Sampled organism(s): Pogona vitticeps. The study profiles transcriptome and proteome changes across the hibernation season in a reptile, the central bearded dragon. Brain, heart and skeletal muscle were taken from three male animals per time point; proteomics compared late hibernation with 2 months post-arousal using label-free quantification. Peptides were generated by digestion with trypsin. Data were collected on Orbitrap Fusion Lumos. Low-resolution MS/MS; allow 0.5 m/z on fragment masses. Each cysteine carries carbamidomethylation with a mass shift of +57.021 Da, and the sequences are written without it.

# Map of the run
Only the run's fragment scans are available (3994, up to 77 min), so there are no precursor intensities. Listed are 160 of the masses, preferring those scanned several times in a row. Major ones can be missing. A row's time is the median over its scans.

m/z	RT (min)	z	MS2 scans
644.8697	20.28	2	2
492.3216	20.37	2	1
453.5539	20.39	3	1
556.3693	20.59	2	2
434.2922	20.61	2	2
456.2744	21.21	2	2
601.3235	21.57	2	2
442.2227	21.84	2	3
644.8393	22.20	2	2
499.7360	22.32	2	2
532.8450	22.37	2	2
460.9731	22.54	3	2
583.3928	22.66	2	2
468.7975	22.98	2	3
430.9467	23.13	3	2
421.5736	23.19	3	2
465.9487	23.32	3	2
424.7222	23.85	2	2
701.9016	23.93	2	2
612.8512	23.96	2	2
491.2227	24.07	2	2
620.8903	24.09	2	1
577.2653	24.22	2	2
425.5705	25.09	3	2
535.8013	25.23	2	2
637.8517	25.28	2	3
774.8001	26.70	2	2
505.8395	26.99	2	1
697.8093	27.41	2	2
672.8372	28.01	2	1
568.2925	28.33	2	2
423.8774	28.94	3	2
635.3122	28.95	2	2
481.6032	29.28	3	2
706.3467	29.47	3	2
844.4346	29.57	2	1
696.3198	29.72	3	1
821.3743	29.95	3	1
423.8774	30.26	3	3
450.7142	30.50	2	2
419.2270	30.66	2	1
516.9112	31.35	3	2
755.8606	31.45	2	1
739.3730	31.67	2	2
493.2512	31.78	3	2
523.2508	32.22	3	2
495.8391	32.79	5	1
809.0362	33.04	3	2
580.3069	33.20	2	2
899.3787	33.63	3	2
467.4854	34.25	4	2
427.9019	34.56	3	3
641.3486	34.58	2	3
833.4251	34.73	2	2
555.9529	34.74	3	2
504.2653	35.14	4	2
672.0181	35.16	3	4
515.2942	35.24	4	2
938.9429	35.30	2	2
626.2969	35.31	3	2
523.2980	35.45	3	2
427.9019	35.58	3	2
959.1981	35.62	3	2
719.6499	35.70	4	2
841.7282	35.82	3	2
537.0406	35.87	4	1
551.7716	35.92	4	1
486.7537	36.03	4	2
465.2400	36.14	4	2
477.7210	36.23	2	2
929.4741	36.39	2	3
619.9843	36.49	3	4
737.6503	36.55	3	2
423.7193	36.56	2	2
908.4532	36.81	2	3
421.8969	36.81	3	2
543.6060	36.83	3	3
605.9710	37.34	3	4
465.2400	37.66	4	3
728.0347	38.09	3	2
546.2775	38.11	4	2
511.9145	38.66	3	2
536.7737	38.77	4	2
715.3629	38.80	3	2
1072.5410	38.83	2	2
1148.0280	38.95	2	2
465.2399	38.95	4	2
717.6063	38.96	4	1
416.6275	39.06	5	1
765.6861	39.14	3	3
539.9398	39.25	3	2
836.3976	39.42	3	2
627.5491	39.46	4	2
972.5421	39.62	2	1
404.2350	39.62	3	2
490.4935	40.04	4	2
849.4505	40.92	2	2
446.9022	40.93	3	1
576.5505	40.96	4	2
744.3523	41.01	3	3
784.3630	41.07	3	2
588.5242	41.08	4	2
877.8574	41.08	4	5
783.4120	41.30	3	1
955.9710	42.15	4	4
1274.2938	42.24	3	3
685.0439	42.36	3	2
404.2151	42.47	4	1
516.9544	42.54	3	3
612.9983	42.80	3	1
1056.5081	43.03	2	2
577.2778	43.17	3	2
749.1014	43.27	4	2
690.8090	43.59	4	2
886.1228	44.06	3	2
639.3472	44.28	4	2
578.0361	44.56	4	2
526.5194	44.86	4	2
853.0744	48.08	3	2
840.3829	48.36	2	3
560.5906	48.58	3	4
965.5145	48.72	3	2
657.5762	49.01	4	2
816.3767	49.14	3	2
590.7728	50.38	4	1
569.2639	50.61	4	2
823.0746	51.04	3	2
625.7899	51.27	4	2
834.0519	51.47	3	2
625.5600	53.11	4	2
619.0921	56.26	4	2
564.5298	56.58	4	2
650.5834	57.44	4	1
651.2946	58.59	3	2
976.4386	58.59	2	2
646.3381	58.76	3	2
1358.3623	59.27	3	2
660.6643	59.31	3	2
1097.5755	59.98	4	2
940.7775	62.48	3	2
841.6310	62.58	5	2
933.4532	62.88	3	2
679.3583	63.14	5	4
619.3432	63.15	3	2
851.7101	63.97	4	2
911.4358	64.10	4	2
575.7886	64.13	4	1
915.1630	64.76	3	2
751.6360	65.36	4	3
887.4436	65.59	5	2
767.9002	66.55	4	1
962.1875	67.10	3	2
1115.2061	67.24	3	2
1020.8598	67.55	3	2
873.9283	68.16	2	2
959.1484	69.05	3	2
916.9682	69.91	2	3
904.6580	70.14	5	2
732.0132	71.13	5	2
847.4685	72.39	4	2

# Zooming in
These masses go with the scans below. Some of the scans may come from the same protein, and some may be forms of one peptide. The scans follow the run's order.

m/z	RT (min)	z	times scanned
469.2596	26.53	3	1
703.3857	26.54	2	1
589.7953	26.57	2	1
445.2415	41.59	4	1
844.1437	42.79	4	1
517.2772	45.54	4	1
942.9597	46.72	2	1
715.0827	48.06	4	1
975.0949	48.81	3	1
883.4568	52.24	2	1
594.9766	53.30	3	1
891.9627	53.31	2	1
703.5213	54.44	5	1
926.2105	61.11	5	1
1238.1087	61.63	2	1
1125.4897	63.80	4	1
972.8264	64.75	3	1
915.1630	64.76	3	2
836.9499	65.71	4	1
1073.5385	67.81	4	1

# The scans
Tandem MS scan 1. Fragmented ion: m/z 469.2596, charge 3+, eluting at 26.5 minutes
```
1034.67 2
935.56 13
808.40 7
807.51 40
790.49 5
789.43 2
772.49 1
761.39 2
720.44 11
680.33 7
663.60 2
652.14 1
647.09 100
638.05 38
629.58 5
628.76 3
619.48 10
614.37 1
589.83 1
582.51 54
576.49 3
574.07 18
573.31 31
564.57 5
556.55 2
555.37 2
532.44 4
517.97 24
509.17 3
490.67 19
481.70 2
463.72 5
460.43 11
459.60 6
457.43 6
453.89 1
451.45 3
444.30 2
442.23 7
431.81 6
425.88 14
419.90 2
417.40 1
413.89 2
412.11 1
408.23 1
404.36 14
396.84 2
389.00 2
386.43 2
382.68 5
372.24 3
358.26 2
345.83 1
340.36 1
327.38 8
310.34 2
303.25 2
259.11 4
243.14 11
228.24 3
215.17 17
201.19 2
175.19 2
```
Peak labels:
ion	m/z
y1	175.19
a2	215.17
b2	243.14
y2	303.25
b3	372.24
y3 or y7 2+	404.36
y9 2+	517.97
y4	532.44
y10-H2O 2+	573.31
y10 2+	582.51
y5	619.48
y11-H2O 2+	638.05
y11 2+	647.09
y6	720.44
y7-H2O	789.43
y7-NH3	790.49
y7	807.51
y7 iso1	808.40
y8	935.56
y9	1034.67
Leading candidate: IEEVKSTSKTQR
Estimated probability: 99%

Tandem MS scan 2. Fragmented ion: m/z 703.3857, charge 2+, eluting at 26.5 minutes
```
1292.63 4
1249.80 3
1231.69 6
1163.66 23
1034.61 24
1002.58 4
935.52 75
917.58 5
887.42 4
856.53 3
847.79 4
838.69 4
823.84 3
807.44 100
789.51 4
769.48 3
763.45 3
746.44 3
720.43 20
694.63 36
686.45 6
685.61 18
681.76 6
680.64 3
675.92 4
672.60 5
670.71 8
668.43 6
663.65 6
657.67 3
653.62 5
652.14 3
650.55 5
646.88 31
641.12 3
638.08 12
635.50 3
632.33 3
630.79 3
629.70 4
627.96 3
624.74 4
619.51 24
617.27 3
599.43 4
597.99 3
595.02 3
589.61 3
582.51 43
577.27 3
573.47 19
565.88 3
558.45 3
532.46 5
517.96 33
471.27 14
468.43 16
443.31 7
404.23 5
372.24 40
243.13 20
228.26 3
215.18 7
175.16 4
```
Same neutral mass as scan 1, in a different charge state and at about the same time. The peaks in common include scan 1's y5, y6, y7, y8, y9, y9 2+, y10 2+ and y11 2+.
Peak labels:
ion	m/z
y1	175.16
a2	215.18
b2	243.13
b3	372.24
y3	404.23
a4	443.31
y8 2+	468.43
b4	471.27
y9 2+	517.96
y4	532.46
y10-H2O 2+	573.47
y10 2+	582.51
b5	599.43
y5	619.51
y11-H2O 2+	638.08
y11 2+	646.88
b6-H2O	668.43
prec-H2O 2+	694.63
y6	720.43
b7-H2O	769.48
y7-H2O	789.51
y7	807.44
b8-H2O	856.53
y8-H2O	917.58
y8	935.52
b9	1002.58
y9	1034.61
y10	1163.66
b11	1231.69
y11	1292.63
Leading candidate: IEEVKSTSKTQR
Estimated probability: 99%

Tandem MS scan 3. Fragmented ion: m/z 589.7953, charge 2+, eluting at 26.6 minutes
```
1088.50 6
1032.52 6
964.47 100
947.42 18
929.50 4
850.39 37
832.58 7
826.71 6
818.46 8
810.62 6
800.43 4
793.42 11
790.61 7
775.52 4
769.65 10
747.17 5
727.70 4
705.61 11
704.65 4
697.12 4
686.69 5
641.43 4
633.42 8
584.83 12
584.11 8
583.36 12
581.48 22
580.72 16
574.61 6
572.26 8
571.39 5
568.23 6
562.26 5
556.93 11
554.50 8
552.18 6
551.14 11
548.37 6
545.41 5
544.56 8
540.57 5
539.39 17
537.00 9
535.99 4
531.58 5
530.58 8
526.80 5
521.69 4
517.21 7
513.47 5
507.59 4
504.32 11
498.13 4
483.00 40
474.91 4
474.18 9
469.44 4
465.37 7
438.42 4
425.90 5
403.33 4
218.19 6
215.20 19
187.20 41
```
Peak labels:
ion	m/z
a2	187.20
b2	215.20
y2	218.19
y4	403.33
y8 2+	425.90
y9 2+	483.00
y5	504.32
y10 2+	539.39
prec-H2O 2+	580.72
y6	633.42
y7	793.42
y8	850.39
y9-NH3	947.42
y9	964.47
b10	1032.52
Leading candidate: TLNGCETGKAK
Estimated probability: 99%

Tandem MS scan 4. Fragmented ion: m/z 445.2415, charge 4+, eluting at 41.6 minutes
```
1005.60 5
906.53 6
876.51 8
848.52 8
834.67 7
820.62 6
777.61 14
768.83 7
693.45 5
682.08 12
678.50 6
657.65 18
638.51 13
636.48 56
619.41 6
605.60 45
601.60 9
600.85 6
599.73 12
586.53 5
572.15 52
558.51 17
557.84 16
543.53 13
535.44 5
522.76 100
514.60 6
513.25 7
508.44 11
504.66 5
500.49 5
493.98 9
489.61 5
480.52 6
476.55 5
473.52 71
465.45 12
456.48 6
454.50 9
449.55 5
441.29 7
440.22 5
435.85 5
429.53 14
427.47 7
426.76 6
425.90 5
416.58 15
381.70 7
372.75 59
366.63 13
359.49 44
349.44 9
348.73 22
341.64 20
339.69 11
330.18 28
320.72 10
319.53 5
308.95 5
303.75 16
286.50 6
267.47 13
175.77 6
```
Peak labels:
ion	m/z
b2	267.47
b3	366.63
y3	416.58
b4 or y8 2+	465.45
y4	473.52
b8 2+	493.98
b9 2+	522.76
y9 2+	543.53
b10 2+	572.15
y5	636.48
y11 2+	657.65
b12 2+	682.08
b6	693.45
Leading candidate: HEVVLDRHGVYGLQR
Estimated probability: 99%

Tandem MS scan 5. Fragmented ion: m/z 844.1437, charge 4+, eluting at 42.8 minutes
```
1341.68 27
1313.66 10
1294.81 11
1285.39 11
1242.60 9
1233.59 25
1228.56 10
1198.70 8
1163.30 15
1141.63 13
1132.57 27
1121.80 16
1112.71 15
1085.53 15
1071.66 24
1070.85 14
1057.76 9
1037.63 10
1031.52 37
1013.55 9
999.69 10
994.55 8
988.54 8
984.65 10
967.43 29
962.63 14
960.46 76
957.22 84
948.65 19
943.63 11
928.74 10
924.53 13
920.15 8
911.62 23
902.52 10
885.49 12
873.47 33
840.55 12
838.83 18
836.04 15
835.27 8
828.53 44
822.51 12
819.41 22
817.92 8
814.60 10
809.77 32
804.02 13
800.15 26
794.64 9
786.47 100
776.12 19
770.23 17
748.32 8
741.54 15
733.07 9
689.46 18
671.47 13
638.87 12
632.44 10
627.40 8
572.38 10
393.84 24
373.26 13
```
Peak labels:
ion	m/z
y3	373.26
y7 2+	393.84
b6	627.40
y5	632.44
b13 2+	671.47
y6	689.46
b7	741.54
y7	786.47
b15 2+	800.15
b16-H2O 2+	819.41
b16 2+ or b8	828.53
y8	873.47
b18 2+	957.22
y9	960.46
b10-H2O	994.55
y10-H2O	1013.55
y10	1031.52
b21-H2O 2+	1112.71
b21 2+	1121.80
y11	1132.57
b11	1141.63
b23-H2O 2+	1198.70
b12	1228.56
y12	1233.59
b25 2+	1294.81
a13	1313.66
b13	1341.68
Leading candidate: EGRGVQNSPSESLKEGPCPMTTASSPGCVPTR
Estimated probability: 99%

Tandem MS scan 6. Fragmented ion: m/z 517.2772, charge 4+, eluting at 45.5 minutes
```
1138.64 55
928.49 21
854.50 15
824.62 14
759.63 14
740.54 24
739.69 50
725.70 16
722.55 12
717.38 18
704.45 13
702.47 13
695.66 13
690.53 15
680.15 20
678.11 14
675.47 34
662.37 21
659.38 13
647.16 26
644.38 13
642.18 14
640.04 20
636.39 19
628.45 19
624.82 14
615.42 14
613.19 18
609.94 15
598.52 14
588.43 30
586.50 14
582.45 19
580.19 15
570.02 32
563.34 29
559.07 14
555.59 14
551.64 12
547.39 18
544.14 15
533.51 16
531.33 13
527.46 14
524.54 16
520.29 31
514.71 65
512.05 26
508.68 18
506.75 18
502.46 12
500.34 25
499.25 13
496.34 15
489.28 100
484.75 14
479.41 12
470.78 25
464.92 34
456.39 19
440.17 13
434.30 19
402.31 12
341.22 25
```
Peak labels:
ion	m/z
y3 or b9 2+	402.31
y8 2+	464.92
b10 2+	470.78
y4	489.28
b7	500.34
b11 2+	520.29
b12 2+	570.02
y5	588.43
b14 2+	675.47
y6	717.38
b15 2+	739.69
y8	928.49
b12	1138.64
Leading candidate: AGGVASGFRHVVPNEVSVQR
Estimated probability: 90%

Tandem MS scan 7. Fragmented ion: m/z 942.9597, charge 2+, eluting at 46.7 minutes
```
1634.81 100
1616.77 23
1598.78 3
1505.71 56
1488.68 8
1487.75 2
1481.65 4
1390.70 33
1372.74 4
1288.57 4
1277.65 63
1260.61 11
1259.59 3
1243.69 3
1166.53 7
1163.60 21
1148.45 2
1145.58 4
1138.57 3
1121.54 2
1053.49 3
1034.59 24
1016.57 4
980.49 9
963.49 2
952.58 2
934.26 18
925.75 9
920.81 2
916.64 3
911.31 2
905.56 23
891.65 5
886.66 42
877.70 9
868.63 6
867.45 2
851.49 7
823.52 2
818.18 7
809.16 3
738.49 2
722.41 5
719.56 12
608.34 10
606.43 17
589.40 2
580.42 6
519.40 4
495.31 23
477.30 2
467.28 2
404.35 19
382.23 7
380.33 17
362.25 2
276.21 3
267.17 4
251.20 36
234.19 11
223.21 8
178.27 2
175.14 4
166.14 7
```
Peak labels:
ion	m/z
y1	175.14
a2	223.21
b2-NH3	234.19
b2	251.20
y2	276.21
b3-H2O	362.25
b3	380.33
y3	404.35
a4	467.28
b4-H2O	477.30
b4	495.31
y4	519.40
a5	580.42
y5-NH3	589.40
y5	606.43
b5	608.34
y6	719.56
b6	722.41
y13 2+	818.18
a7	823.52
b7	851.49
y14-H2O 2+	877.70
y14 2+	886.66
y7	905.56
prec-H2O 2+	934.26
a8	952.58
b8-NH3	963.49
b8	980.49
y8-H2O	1016.57
y8	1034.59
a9	1138.57
y9-H2O	1145.58
b9-H2O	1148.45
y9	1163.60
b9	1166.53
y10-H2O	1259.59
y10-NH3	1260.61
y10	1277.65
y11-H2O	1372.74
y11	1390.70
b12	1481.65
y12-H2O	1487.75
y12-NH3	1488.68
y12	1505.71
y13-H2O	1616.77
y13	1634.81
Leading candidate: LHEDINEEWISDKTR
Estimated probability: 99%

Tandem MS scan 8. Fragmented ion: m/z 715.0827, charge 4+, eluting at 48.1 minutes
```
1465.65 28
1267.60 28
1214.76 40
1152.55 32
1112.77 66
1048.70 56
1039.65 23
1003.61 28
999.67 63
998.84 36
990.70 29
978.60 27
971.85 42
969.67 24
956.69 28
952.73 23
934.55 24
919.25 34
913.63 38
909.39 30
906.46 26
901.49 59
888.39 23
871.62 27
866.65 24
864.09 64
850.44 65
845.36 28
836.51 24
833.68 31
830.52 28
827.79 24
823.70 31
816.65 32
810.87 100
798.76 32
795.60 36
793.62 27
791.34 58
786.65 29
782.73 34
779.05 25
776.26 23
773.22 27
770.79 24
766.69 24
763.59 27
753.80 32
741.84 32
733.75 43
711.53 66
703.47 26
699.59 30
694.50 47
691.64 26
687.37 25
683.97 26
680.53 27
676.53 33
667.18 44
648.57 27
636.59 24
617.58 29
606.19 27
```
Peak labels:
ion	m/z
y5	694.50
y18 3+	699.59
y13 2+	733.75
y21 3+	791.34
y6	793.62
y7	850.44
y24 3+	901.49
y16 2+	919.25
y8	978.60
y17 2+	998.84
y18-H2O 2+	1039.65
y18 2+	1048.70
y20 2+	1112.77
y10	1152.55
y22 2+	1214.76
y11	1267.60
y13	1465.65
Leading candidate: GVLCGFGAVCEKNPTDSSQGVCVCKK
Estimated probability: 99%

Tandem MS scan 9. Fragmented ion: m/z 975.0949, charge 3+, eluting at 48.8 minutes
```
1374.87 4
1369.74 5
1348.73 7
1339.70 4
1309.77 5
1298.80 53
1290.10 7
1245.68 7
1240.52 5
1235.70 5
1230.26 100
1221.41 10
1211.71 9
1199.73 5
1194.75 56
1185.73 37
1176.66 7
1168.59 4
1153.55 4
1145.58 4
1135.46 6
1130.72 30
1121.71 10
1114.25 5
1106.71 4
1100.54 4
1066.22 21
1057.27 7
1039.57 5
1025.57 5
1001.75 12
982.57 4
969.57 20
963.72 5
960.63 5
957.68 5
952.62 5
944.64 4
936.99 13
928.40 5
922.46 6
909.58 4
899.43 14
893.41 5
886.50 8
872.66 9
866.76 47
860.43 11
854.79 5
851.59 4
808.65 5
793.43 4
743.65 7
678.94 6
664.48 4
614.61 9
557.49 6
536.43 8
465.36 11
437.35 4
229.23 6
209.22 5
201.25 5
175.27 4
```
Peak labels:
ion	m/z
y1	175.27
a2	201.25
b2	229.23
b4	465.36
b5	536.43
y11 2+	614.61
b6	664.48
y12 2+	678.94
y13 2+	743.65
b7	793.43
y15 2+	872.66
y8	886.50
y23 3+	899.43
b8	922.46
y16 2+ or y24 3+	936.99
prec-H2O 3+	969.57
y17 2+	1001.75
y9-NH3	1025.57
y18 2+	1066.22
y19-H2O 2+	1121.71
y19 2+	1130.72
y20-H2O 2+	1185.73
y20 2+	1194.75
y21-H2O 2+ or y21-NH3 2+	1221.41
y21 2+	1230.26
y22 2+	1298.80
b11	1309.77
Leading candidate: DLVHAQEEEEEEEEGQRFYAGGSER
Estimated probability: 99%

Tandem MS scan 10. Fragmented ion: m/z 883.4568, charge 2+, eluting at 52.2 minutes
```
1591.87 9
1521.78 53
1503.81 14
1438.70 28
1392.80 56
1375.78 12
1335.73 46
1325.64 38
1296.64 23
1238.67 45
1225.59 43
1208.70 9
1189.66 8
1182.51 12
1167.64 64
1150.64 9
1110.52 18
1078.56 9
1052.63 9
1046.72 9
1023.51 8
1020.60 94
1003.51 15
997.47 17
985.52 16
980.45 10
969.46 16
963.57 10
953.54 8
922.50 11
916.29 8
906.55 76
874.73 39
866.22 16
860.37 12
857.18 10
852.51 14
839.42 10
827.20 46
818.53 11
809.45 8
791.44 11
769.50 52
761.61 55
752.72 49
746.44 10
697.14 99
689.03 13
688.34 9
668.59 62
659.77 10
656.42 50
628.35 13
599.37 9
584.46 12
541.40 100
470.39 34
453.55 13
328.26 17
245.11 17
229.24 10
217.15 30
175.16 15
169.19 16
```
Peak labels:
ion	m/z
y1	175.16
a2	217.15
b2	245.11
y4	470.39
y5	541.40
y10 2+	584.46
b6	599.37
y6	656.42
y12 2+	668.59
y13 2+	697.14
b7	746.44
y14 2+	761.61
y7	769.50
y15 2+	827.20
b8	860.37
prec-H2O 2+	874.73
y8	906.55
a9	969.46
b9-NH3	980.45
b9	997.47
y9-NH3	1003.51
y9	1020.60
b10	1110.52
y10-NH3	1150.64
y10	1167.64
b11	1225.59
y11	1238.67
b12	1296.64
y12	1335.73
y13-NH3	1375.78
y13	1392.80
y14-H2O	1503.81
y14	1521.78
b15	1591.87
Leading candidate: IMEGPAFNHLDAPVVR
Estimated probability: 99%

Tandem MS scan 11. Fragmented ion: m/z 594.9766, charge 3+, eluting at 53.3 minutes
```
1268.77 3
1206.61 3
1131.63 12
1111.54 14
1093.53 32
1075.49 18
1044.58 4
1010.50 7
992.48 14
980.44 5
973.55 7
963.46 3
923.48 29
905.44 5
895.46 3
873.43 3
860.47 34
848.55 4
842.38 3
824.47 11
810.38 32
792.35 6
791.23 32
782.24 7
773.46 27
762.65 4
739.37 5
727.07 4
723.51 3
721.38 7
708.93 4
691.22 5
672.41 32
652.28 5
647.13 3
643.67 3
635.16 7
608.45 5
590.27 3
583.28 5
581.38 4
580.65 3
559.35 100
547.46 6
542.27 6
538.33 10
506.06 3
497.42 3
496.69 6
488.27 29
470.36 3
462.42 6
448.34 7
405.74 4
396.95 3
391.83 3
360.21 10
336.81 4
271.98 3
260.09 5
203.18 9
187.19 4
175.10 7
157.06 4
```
Peak labels:
ion	m/z
b2	203.18
b3	260.09
y6 2+	336.81
y3	360.21
b9 2+	405.74
b10 2+	462.42
y4	488.27
y5-NH3	542.27
y5	559.35
b7	652.28
y6	672.41
b8-H2O	721.38
y14 2+	727.07
b8	739.37
y15 2+	762.65
y7	773.46
y16 2+	791.23
b9	810.38
y8-H2O	842.38
y17 2+	848.55
y8	860.47
b10-H2O	905.44
b10	923.48
y9	973.55
b11-H2O	992.48
b11	1010.50
y10	1044.58
b12-H2O	1093.53
b12	1111.54
y11	1131.63
b13-H2O	1206.61
y12	1268.77
Leading candidate: SDGAALHSAISTIAQNAR
Estimated probability: 99%

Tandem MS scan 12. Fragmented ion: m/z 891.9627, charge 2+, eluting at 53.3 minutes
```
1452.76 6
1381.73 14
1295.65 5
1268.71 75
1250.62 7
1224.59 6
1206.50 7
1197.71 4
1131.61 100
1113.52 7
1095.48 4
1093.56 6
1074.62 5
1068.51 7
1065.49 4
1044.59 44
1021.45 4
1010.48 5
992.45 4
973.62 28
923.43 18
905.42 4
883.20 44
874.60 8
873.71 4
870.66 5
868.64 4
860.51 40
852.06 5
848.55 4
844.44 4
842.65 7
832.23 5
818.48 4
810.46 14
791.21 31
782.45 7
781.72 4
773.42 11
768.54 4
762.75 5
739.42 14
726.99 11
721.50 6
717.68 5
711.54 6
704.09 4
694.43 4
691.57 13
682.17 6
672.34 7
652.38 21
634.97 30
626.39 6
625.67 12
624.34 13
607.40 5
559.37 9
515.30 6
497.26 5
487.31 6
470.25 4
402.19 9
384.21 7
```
Same neutral mass as scan 11, at another charge and at about the same time. Recurring here: that scan's y8, y9, y10, y11, y12, y14 2+, y16 2+ and y17 2+.
Peak labels:
ion	m/z
b5-H2O	384.21
b5	402.19
y4-H2O	470.25
b6-H2O	497.26
b6	515.30
y5	559.37
a7	624.34
y12 2+	634.97
b7	652.38
y6	672.34
y13 2+	691.57
b8-H2O	721.50
y14 2+	726.99
b8	739.42
y7	773.42
y16 2+	791.21
b9	810.46
y17 2+	848.55
y8	860.51
prec-H2O 2+	883.20
b10-H2O	905.42
b10	923.43
y9	973.62
b11-H2O	992.45
b11	1010.48
y10	1044.59
b12-H2O	1093.56
y11	1131.61
b13	1224.59
y12-H2O	1250.62
y12	1268.71
b14	1295.65
y13	1381.73
y14	1452.76
Leading candidate: SDGAALHSAISTIAQNAR
Estimated probability: 99%

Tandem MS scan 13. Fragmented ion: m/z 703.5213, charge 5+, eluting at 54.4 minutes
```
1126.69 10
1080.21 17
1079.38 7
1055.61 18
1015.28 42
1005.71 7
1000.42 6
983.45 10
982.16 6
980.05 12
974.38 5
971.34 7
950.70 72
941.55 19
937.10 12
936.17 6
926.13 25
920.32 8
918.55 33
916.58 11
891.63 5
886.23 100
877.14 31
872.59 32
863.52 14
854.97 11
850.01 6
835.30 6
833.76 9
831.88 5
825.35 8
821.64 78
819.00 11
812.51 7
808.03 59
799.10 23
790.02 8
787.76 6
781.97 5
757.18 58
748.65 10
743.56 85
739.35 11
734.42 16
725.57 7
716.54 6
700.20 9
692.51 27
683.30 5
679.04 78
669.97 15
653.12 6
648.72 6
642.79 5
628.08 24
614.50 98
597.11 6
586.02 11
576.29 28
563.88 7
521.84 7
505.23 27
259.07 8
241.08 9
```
Relative to scan 9, this peptide measures about 590.31 Da heavier. The peaks in common include scan 9's y11 2+, y12 2+, y13 2+ and y15 2+. Moved by the same mass: scan 9's b4 to 1055.61 (b9 here), b5 to 1126.69 (b10 here).
Peak labels:
ion	m/z
y5	505.23
y9 2+	521.84
b10 2+	563.88
y6	576.29
y10 2+	586.02
y11 2+	614.50
b11 2+	628.08
y12 2+	679.04
b12 2+	692.51
prec-H2O 5+	700.20
y7	739.35
y13 2+	743.56
b13 2+	757.18
y14 2+	808.03
b14 2+	821.64
y15-H2O 2+	863.52
y15 2+	872.59
b22 3+ or b15-H2O 2+	877.14
b15 2+	886.23
b8	918.55
b23 3+	926.13
y16 2+ or y24 3+	937.10
b16-H2O 2+	941.55
b16 2+	950.70
b17 2+	1015.28
b9	1055.61
b10	1126.69
Leading candidate: VTSFRDLVHAQEEEEEEEEGQRFYAGGSER
Estimated probability: 99%

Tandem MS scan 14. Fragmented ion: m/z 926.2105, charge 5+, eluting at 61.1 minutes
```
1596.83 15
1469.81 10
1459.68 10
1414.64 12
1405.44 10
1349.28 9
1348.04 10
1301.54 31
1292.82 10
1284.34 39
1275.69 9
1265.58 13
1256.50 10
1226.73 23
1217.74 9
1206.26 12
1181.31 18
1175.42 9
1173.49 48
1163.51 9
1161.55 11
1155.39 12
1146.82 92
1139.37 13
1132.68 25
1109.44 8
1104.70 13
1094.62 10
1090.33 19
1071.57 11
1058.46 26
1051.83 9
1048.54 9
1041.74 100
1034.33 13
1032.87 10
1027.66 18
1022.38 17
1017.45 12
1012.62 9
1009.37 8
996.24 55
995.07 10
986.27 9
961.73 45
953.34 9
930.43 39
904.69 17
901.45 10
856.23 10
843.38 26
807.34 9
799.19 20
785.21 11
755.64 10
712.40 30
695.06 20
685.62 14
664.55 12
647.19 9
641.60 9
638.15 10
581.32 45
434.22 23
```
Peak labels:
ion	m/z
y4	434.22
y5	581.32
b11 2+	638.15
y6	712.40
b14 2+	799.19
y7	843.38
b8	901.45
y8	930.43
b17 2+	961.73
b18 2+	1041.74
b9	1048.54
y9	1058.46
b19 2+	1090.33
b20 2+	1146.82
b10	1161.55
y10	1173.49
b21-H2O 2+	1217.74
b21 2+	1226.73
b22 2+	1284.34
y11	1301.54
b23 2+	1348.04
b25 2+	1405.44
y12	1414.64
b26 2+	1469.81
b14	1596.83
Leading candidate: KAREGVMEFLLANHPLDCPICDQGGECDLQDQSMMFGSDR
Estimated probability: 99%

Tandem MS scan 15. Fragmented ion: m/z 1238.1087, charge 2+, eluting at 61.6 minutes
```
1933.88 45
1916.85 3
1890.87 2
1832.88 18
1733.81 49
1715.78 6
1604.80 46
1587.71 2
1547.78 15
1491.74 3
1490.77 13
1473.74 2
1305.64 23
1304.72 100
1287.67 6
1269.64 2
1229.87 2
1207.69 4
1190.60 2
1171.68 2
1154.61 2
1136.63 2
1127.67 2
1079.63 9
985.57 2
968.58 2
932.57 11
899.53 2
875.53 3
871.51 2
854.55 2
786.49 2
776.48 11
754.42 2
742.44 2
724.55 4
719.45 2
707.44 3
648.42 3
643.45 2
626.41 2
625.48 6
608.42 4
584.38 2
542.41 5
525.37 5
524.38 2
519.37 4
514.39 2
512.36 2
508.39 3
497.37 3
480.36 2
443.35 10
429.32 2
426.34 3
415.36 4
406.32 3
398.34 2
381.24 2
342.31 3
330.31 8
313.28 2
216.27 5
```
Peak labels:
ion	m/z
b2	216.27
b3-NH3	313.28
b3	330.31
y3	406.32
a4	415.36
b4-NH3	426.34
b4	443.35
a5	514.39
y4	519.37
b5-H2O	524.38
b5-NH3	525.37
b5	542.41
b6-H2O	625.48
b6	643.45
y5	648.42
y6	719.45
b7-H2O	724.55
b7	742.44
y7	776.48
b8-NH3	854.55
b8	871.51
y8	875.53
y9	932.57
b10-NH3	968.58
b10	985.57
y10	1079.63
b11-NH3	1154.61
b11	1171.68
y11	1207.69
y12-NH3	1287.67
y12	1304.72
y12 iso1	1305.64
y13-NH3	1473.74
y13	1490.77
y13 iso1	1491.74
y14	1547.78
y15	1604.80
y16-H2O	1715.78
y16	1733.81
y17	1832.88
y18	1933.88
Leading candidate: TNNLVTVEGGWPQFGVGAEICAR
Estimated probability: 99%

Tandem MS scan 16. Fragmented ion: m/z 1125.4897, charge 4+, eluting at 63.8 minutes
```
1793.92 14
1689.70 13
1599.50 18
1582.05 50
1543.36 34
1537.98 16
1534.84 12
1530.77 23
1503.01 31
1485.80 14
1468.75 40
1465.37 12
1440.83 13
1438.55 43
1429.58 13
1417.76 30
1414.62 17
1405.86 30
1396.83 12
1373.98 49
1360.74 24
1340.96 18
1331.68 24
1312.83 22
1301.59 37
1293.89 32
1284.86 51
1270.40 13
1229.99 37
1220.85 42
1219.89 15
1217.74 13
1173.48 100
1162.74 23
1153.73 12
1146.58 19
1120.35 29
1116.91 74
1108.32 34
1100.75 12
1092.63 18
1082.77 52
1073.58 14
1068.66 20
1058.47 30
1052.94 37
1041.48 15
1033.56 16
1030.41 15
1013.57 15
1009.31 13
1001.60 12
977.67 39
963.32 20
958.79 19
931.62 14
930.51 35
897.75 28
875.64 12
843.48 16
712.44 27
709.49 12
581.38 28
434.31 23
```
Compared with scan 14, this peptide measures about 128.09 Da lighter. Recurring here: scan 14's y5, y6, y7, y8, y9, y10, y11 and y12. Moved by the same mass, divided by the ion's charge: scan 14's b10 to 1033.56 (b9 here), b14 to 1468.75 (b13 here), b17 2+ to 897.75 (b16 2+ here), b18 2+ to 977.67 (b17 2+ here), b20 2+ to 1082.77 (b19 2+ here).
Peak labels:
ion	m/z
y4	434.31
y5	581.38
y6	712.44
y7	843.48
b23 3+	875.64
b16 2+	897.75
y8	930.51
y8 iso1	931.62
b17 2+	977.67
b9	1033.56
y9-NH3	1041.48
y9	1058.47
b19-H2O 2+	1073.58
b19 2+	1082.77
b10	1146.58
b20-H2O 2+	1153.73
b20 2+	1162.74
y10	1173.48
b11	1217.74
b32 3+ or b21 2+	1219.89
y11	1301.59
b23 2+	1312.83
b12	1331.68
b25-H2O 2+	1396.83
b25 2+	1405.86
y12	1414.62
a13	1440.83
b13	1468.75
b26 2+	1485.80
b27 2+	1543.36
y14	1689.70
b16	1793.92
Leading candidate: AREGVMEFLLANHPLDCPICDQGGECDLQDQSMMFGSDR
Estimated probability: 99%

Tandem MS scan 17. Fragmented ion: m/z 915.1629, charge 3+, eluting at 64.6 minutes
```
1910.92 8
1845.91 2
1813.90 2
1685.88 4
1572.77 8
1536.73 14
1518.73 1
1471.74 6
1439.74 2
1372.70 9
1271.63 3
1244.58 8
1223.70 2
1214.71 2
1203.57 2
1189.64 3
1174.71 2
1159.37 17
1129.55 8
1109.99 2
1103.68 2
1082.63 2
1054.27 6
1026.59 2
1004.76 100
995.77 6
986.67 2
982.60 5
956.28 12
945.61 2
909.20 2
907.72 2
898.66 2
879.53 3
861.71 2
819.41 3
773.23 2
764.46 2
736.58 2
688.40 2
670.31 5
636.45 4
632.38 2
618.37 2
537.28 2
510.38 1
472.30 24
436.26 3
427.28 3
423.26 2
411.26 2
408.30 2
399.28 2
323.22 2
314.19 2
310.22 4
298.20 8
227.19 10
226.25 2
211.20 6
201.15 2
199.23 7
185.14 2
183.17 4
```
Peak labels:
ion	m/z
a2	199.23
b2	227.19
b3	298.20
a4	399.28
b4	427.28
y4	472.30
y6	688.40
y7	819.41
y15-H2O 2+	898.66
y16 2+	956.28
y8	982.60
y17 2+	1004.76
y18 2+	1054.27
y9	1129.55
y20 2+	1159.37
y21-H2O 2+	1214.71
y21 2+	1223.70
y10	1244.58
y11	1372.70
y12	1471.74
y13	1572.77
y14	1685.88
y15	1813.90
y16	1910.92
Leading candidate: LLAEPLVPPQLTVKDFYMTDPISR
Estimated probability: 99%

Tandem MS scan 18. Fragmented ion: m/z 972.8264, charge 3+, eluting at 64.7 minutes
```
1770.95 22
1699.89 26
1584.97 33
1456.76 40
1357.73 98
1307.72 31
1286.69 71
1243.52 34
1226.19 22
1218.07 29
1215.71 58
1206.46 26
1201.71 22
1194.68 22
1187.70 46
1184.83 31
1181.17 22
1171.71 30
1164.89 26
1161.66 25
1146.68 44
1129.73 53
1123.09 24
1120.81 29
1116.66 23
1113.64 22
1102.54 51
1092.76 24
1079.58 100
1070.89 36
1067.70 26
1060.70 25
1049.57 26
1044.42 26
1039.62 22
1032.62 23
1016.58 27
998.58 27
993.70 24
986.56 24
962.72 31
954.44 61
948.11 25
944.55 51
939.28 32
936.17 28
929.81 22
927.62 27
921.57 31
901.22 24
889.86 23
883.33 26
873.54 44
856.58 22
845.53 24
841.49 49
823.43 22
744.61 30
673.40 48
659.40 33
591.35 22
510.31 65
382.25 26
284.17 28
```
Peak labels:
ion	m/z
b3-H2O	284.17
y16 3+	591.35
y5 or b6	659.40
y7	845.53
y17 2+	921.57
b9	944.55
y9	1102.54
b22-H2O 2+ or y21-H2O 2+	1120.81
y21 2+ or b22 2+	1129.73
b11	1146.68
y10	1215.71
y23 2+	1243.52
y11	1286.69
y12	1357.73
y13	1456.76
y14	1584.97
y15	1699.89
y16	1770.95
Leading candidate: STIELDTPSMAADQVAALEQSVNEKIR
Estimated probability: 99%

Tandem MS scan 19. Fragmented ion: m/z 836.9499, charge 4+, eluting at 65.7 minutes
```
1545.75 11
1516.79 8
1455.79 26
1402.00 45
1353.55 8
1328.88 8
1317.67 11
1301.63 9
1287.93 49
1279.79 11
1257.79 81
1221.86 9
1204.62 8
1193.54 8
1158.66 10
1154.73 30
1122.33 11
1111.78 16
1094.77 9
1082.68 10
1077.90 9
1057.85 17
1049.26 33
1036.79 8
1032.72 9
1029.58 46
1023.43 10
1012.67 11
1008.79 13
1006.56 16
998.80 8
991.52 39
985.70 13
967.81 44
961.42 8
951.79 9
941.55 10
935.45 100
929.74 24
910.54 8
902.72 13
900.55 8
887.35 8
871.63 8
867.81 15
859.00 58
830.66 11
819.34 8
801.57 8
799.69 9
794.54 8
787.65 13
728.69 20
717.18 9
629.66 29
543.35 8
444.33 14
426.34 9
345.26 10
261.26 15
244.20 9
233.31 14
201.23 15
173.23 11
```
Peak labels:
ion	m/z
a2	173.23
b2	201.23
b5-H2O	426.34
b5	444.33
b6	543.35
y22 3+	859.00
y23 3+	902.72
b26 3+	961.42
y26 3+	1006.56
y17 2+	1008.79
y9	1032.72
y28 3+	1049.26
y29 3+	1082.68
y19 2+	1122.33
y11	1257.79
y22 2+	1287.93
y23 2+	1353.55
y24 2+	1402.00
Leading candidate: VTGADVPMPYAKVLEENCIPQVKDIIFAVK
Estimated probability: 99%

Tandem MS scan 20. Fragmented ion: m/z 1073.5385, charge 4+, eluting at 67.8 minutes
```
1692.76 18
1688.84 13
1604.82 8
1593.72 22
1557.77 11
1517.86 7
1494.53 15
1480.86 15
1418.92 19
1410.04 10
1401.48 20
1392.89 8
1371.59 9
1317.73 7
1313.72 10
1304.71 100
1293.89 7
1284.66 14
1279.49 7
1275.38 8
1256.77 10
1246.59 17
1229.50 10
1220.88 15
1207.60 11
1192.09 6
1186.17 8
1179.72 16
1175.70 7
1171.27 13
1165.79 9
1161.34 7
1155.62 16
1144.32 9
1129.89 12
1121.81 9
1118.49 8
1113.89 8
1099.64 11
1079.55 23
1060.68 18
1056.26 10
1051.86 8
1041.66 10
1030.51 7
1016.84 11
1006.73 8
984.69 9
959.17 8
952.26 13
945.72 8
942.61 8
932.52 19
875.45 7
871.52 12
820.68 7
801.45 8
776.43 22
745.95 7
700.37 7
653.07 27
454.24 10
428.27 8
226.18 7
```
Compared with scan 15, the neutral mass is about 1815.92 Da heavier. Shared peaks include that scan's y7, y8, y9, y10, y11, y12 and y15.
Peak labels:
ion	m/z
b4	454.24
y12 2+	653.07
b6	700.37
y13 2+	745.95
y7	776.43
b22 3+	820.68
y8	875.45
y9	932.52
b18 2+ or y19 2+	1016.84
y10	1079.55
y21-H2O 2+ or b20-NH3 2+	1121.81
b10	1155.62
b21 2+	1179.72
y11	1207.60
b11	1284.66
y12	1304.71
b12	1371.59
b26 2+	1401.48
b27 2+	1494.53
b14	1557.77
y15	1604.82
b15	1688.84
Leading candidate: SIRPMDIQTIESSVMKTNNLVTVEGGWPQFGVGAEICAR
Estimated probability: 99%

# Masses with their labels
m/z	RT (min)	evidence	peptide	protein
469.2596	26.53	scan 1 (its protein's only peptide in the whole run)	IEEVKSTSKTQR	RUVBL1 (rests on one peptide)
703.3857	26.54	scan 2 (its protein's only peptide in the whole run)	IEEVKSTSKTQR	RUVBL1 (rests on one peptide)
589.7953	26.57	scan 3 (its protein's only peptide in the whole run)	TLNGCETGKAK	MACROD1 (rests on one peptide)
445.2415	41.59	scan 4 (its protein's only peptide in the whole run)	HEVVLDRHGVYGLQR	TRIM54 (rests on one peptide)
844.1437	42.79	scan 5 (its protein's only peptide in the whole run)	EGRGVQNSPSESLKEGPCPMTTASSPGCVPTR	AKAP1 (rests on one peptide)
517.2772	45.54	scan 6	AGGVASGFRHVVPNEVSVQR	GSN
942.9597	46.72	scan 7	LHEDINEEWISDKTR	NDUFS1
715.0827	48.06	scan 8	GVLCGFGAVCEKNPTDSSQGVCVCKK	AGRN
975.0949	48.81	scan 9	DLVHAQEEEEEEEEGQRFYAGGSER	NSFL1C
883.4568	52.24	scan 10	IMEGPAFNHLDAPVVR	PDHB
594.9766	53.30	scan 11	SDGAALHSAISTIAQNAR	NDUFS1
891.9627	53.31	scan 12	SDGAALHSAISTIAQNAR	NDUFS1
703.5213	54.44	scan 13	VTSFRDLVHAQEEEEEEEEGQRFYAGGSER	NSFL1C
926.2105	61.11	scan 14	KAREGVMEFLLANHPLDCPICDQGGECDLQDQSMMFGSDR	NDUFS1
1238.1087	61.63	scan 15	TNNLVTVEGGWPQFGVGAEICAR	PDHB
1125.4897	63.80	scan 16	AREGVMEFLLANHPLDCPICDQGGECDLQDQSMMFGSDR	NDUFS1
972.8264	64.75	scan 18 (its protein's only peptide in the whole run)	STIELDTPSMAADQVAALEQSVNEKIR	AARSD1 (rests on one peptide)
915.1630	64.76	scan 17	LLAEPLVPPQLTVKDFYMTDPISR	NDUFS1
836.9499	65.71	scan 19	VTGADVPMPYAKVLEENCIPQVKDIIFAVK	PDHB
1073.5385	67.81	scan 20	SIRPMDIQTIESSVMKTNNLVTVEGGWPQFGVGAEICAR	PDHB

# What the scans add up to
- Scans 7, 11, 12, 14, 16 and 17: 5 peptides of NADH-ubiquinone oxidoreductase 75 kDa subunit, mitochondrial (NDUFS1, A0ABM5EMY0). These scans cover residues 112-151, 278-292, 485-502 and 680-703 of its 728 residues.
- Scans 9 and 13: 2 peptides of NSFL1 cofactor p47 (NSFL1C, A0ABM5G510). These scans cover residues 71-100 of its 369 residues.
- Scans 10, 15, 19 and 20: 4 peptides of Pyruvate dehydrogenase E1 component subunit beta (PDHB, A0A6J0TU79). These scans cover residues 278-362 of its 367 residues.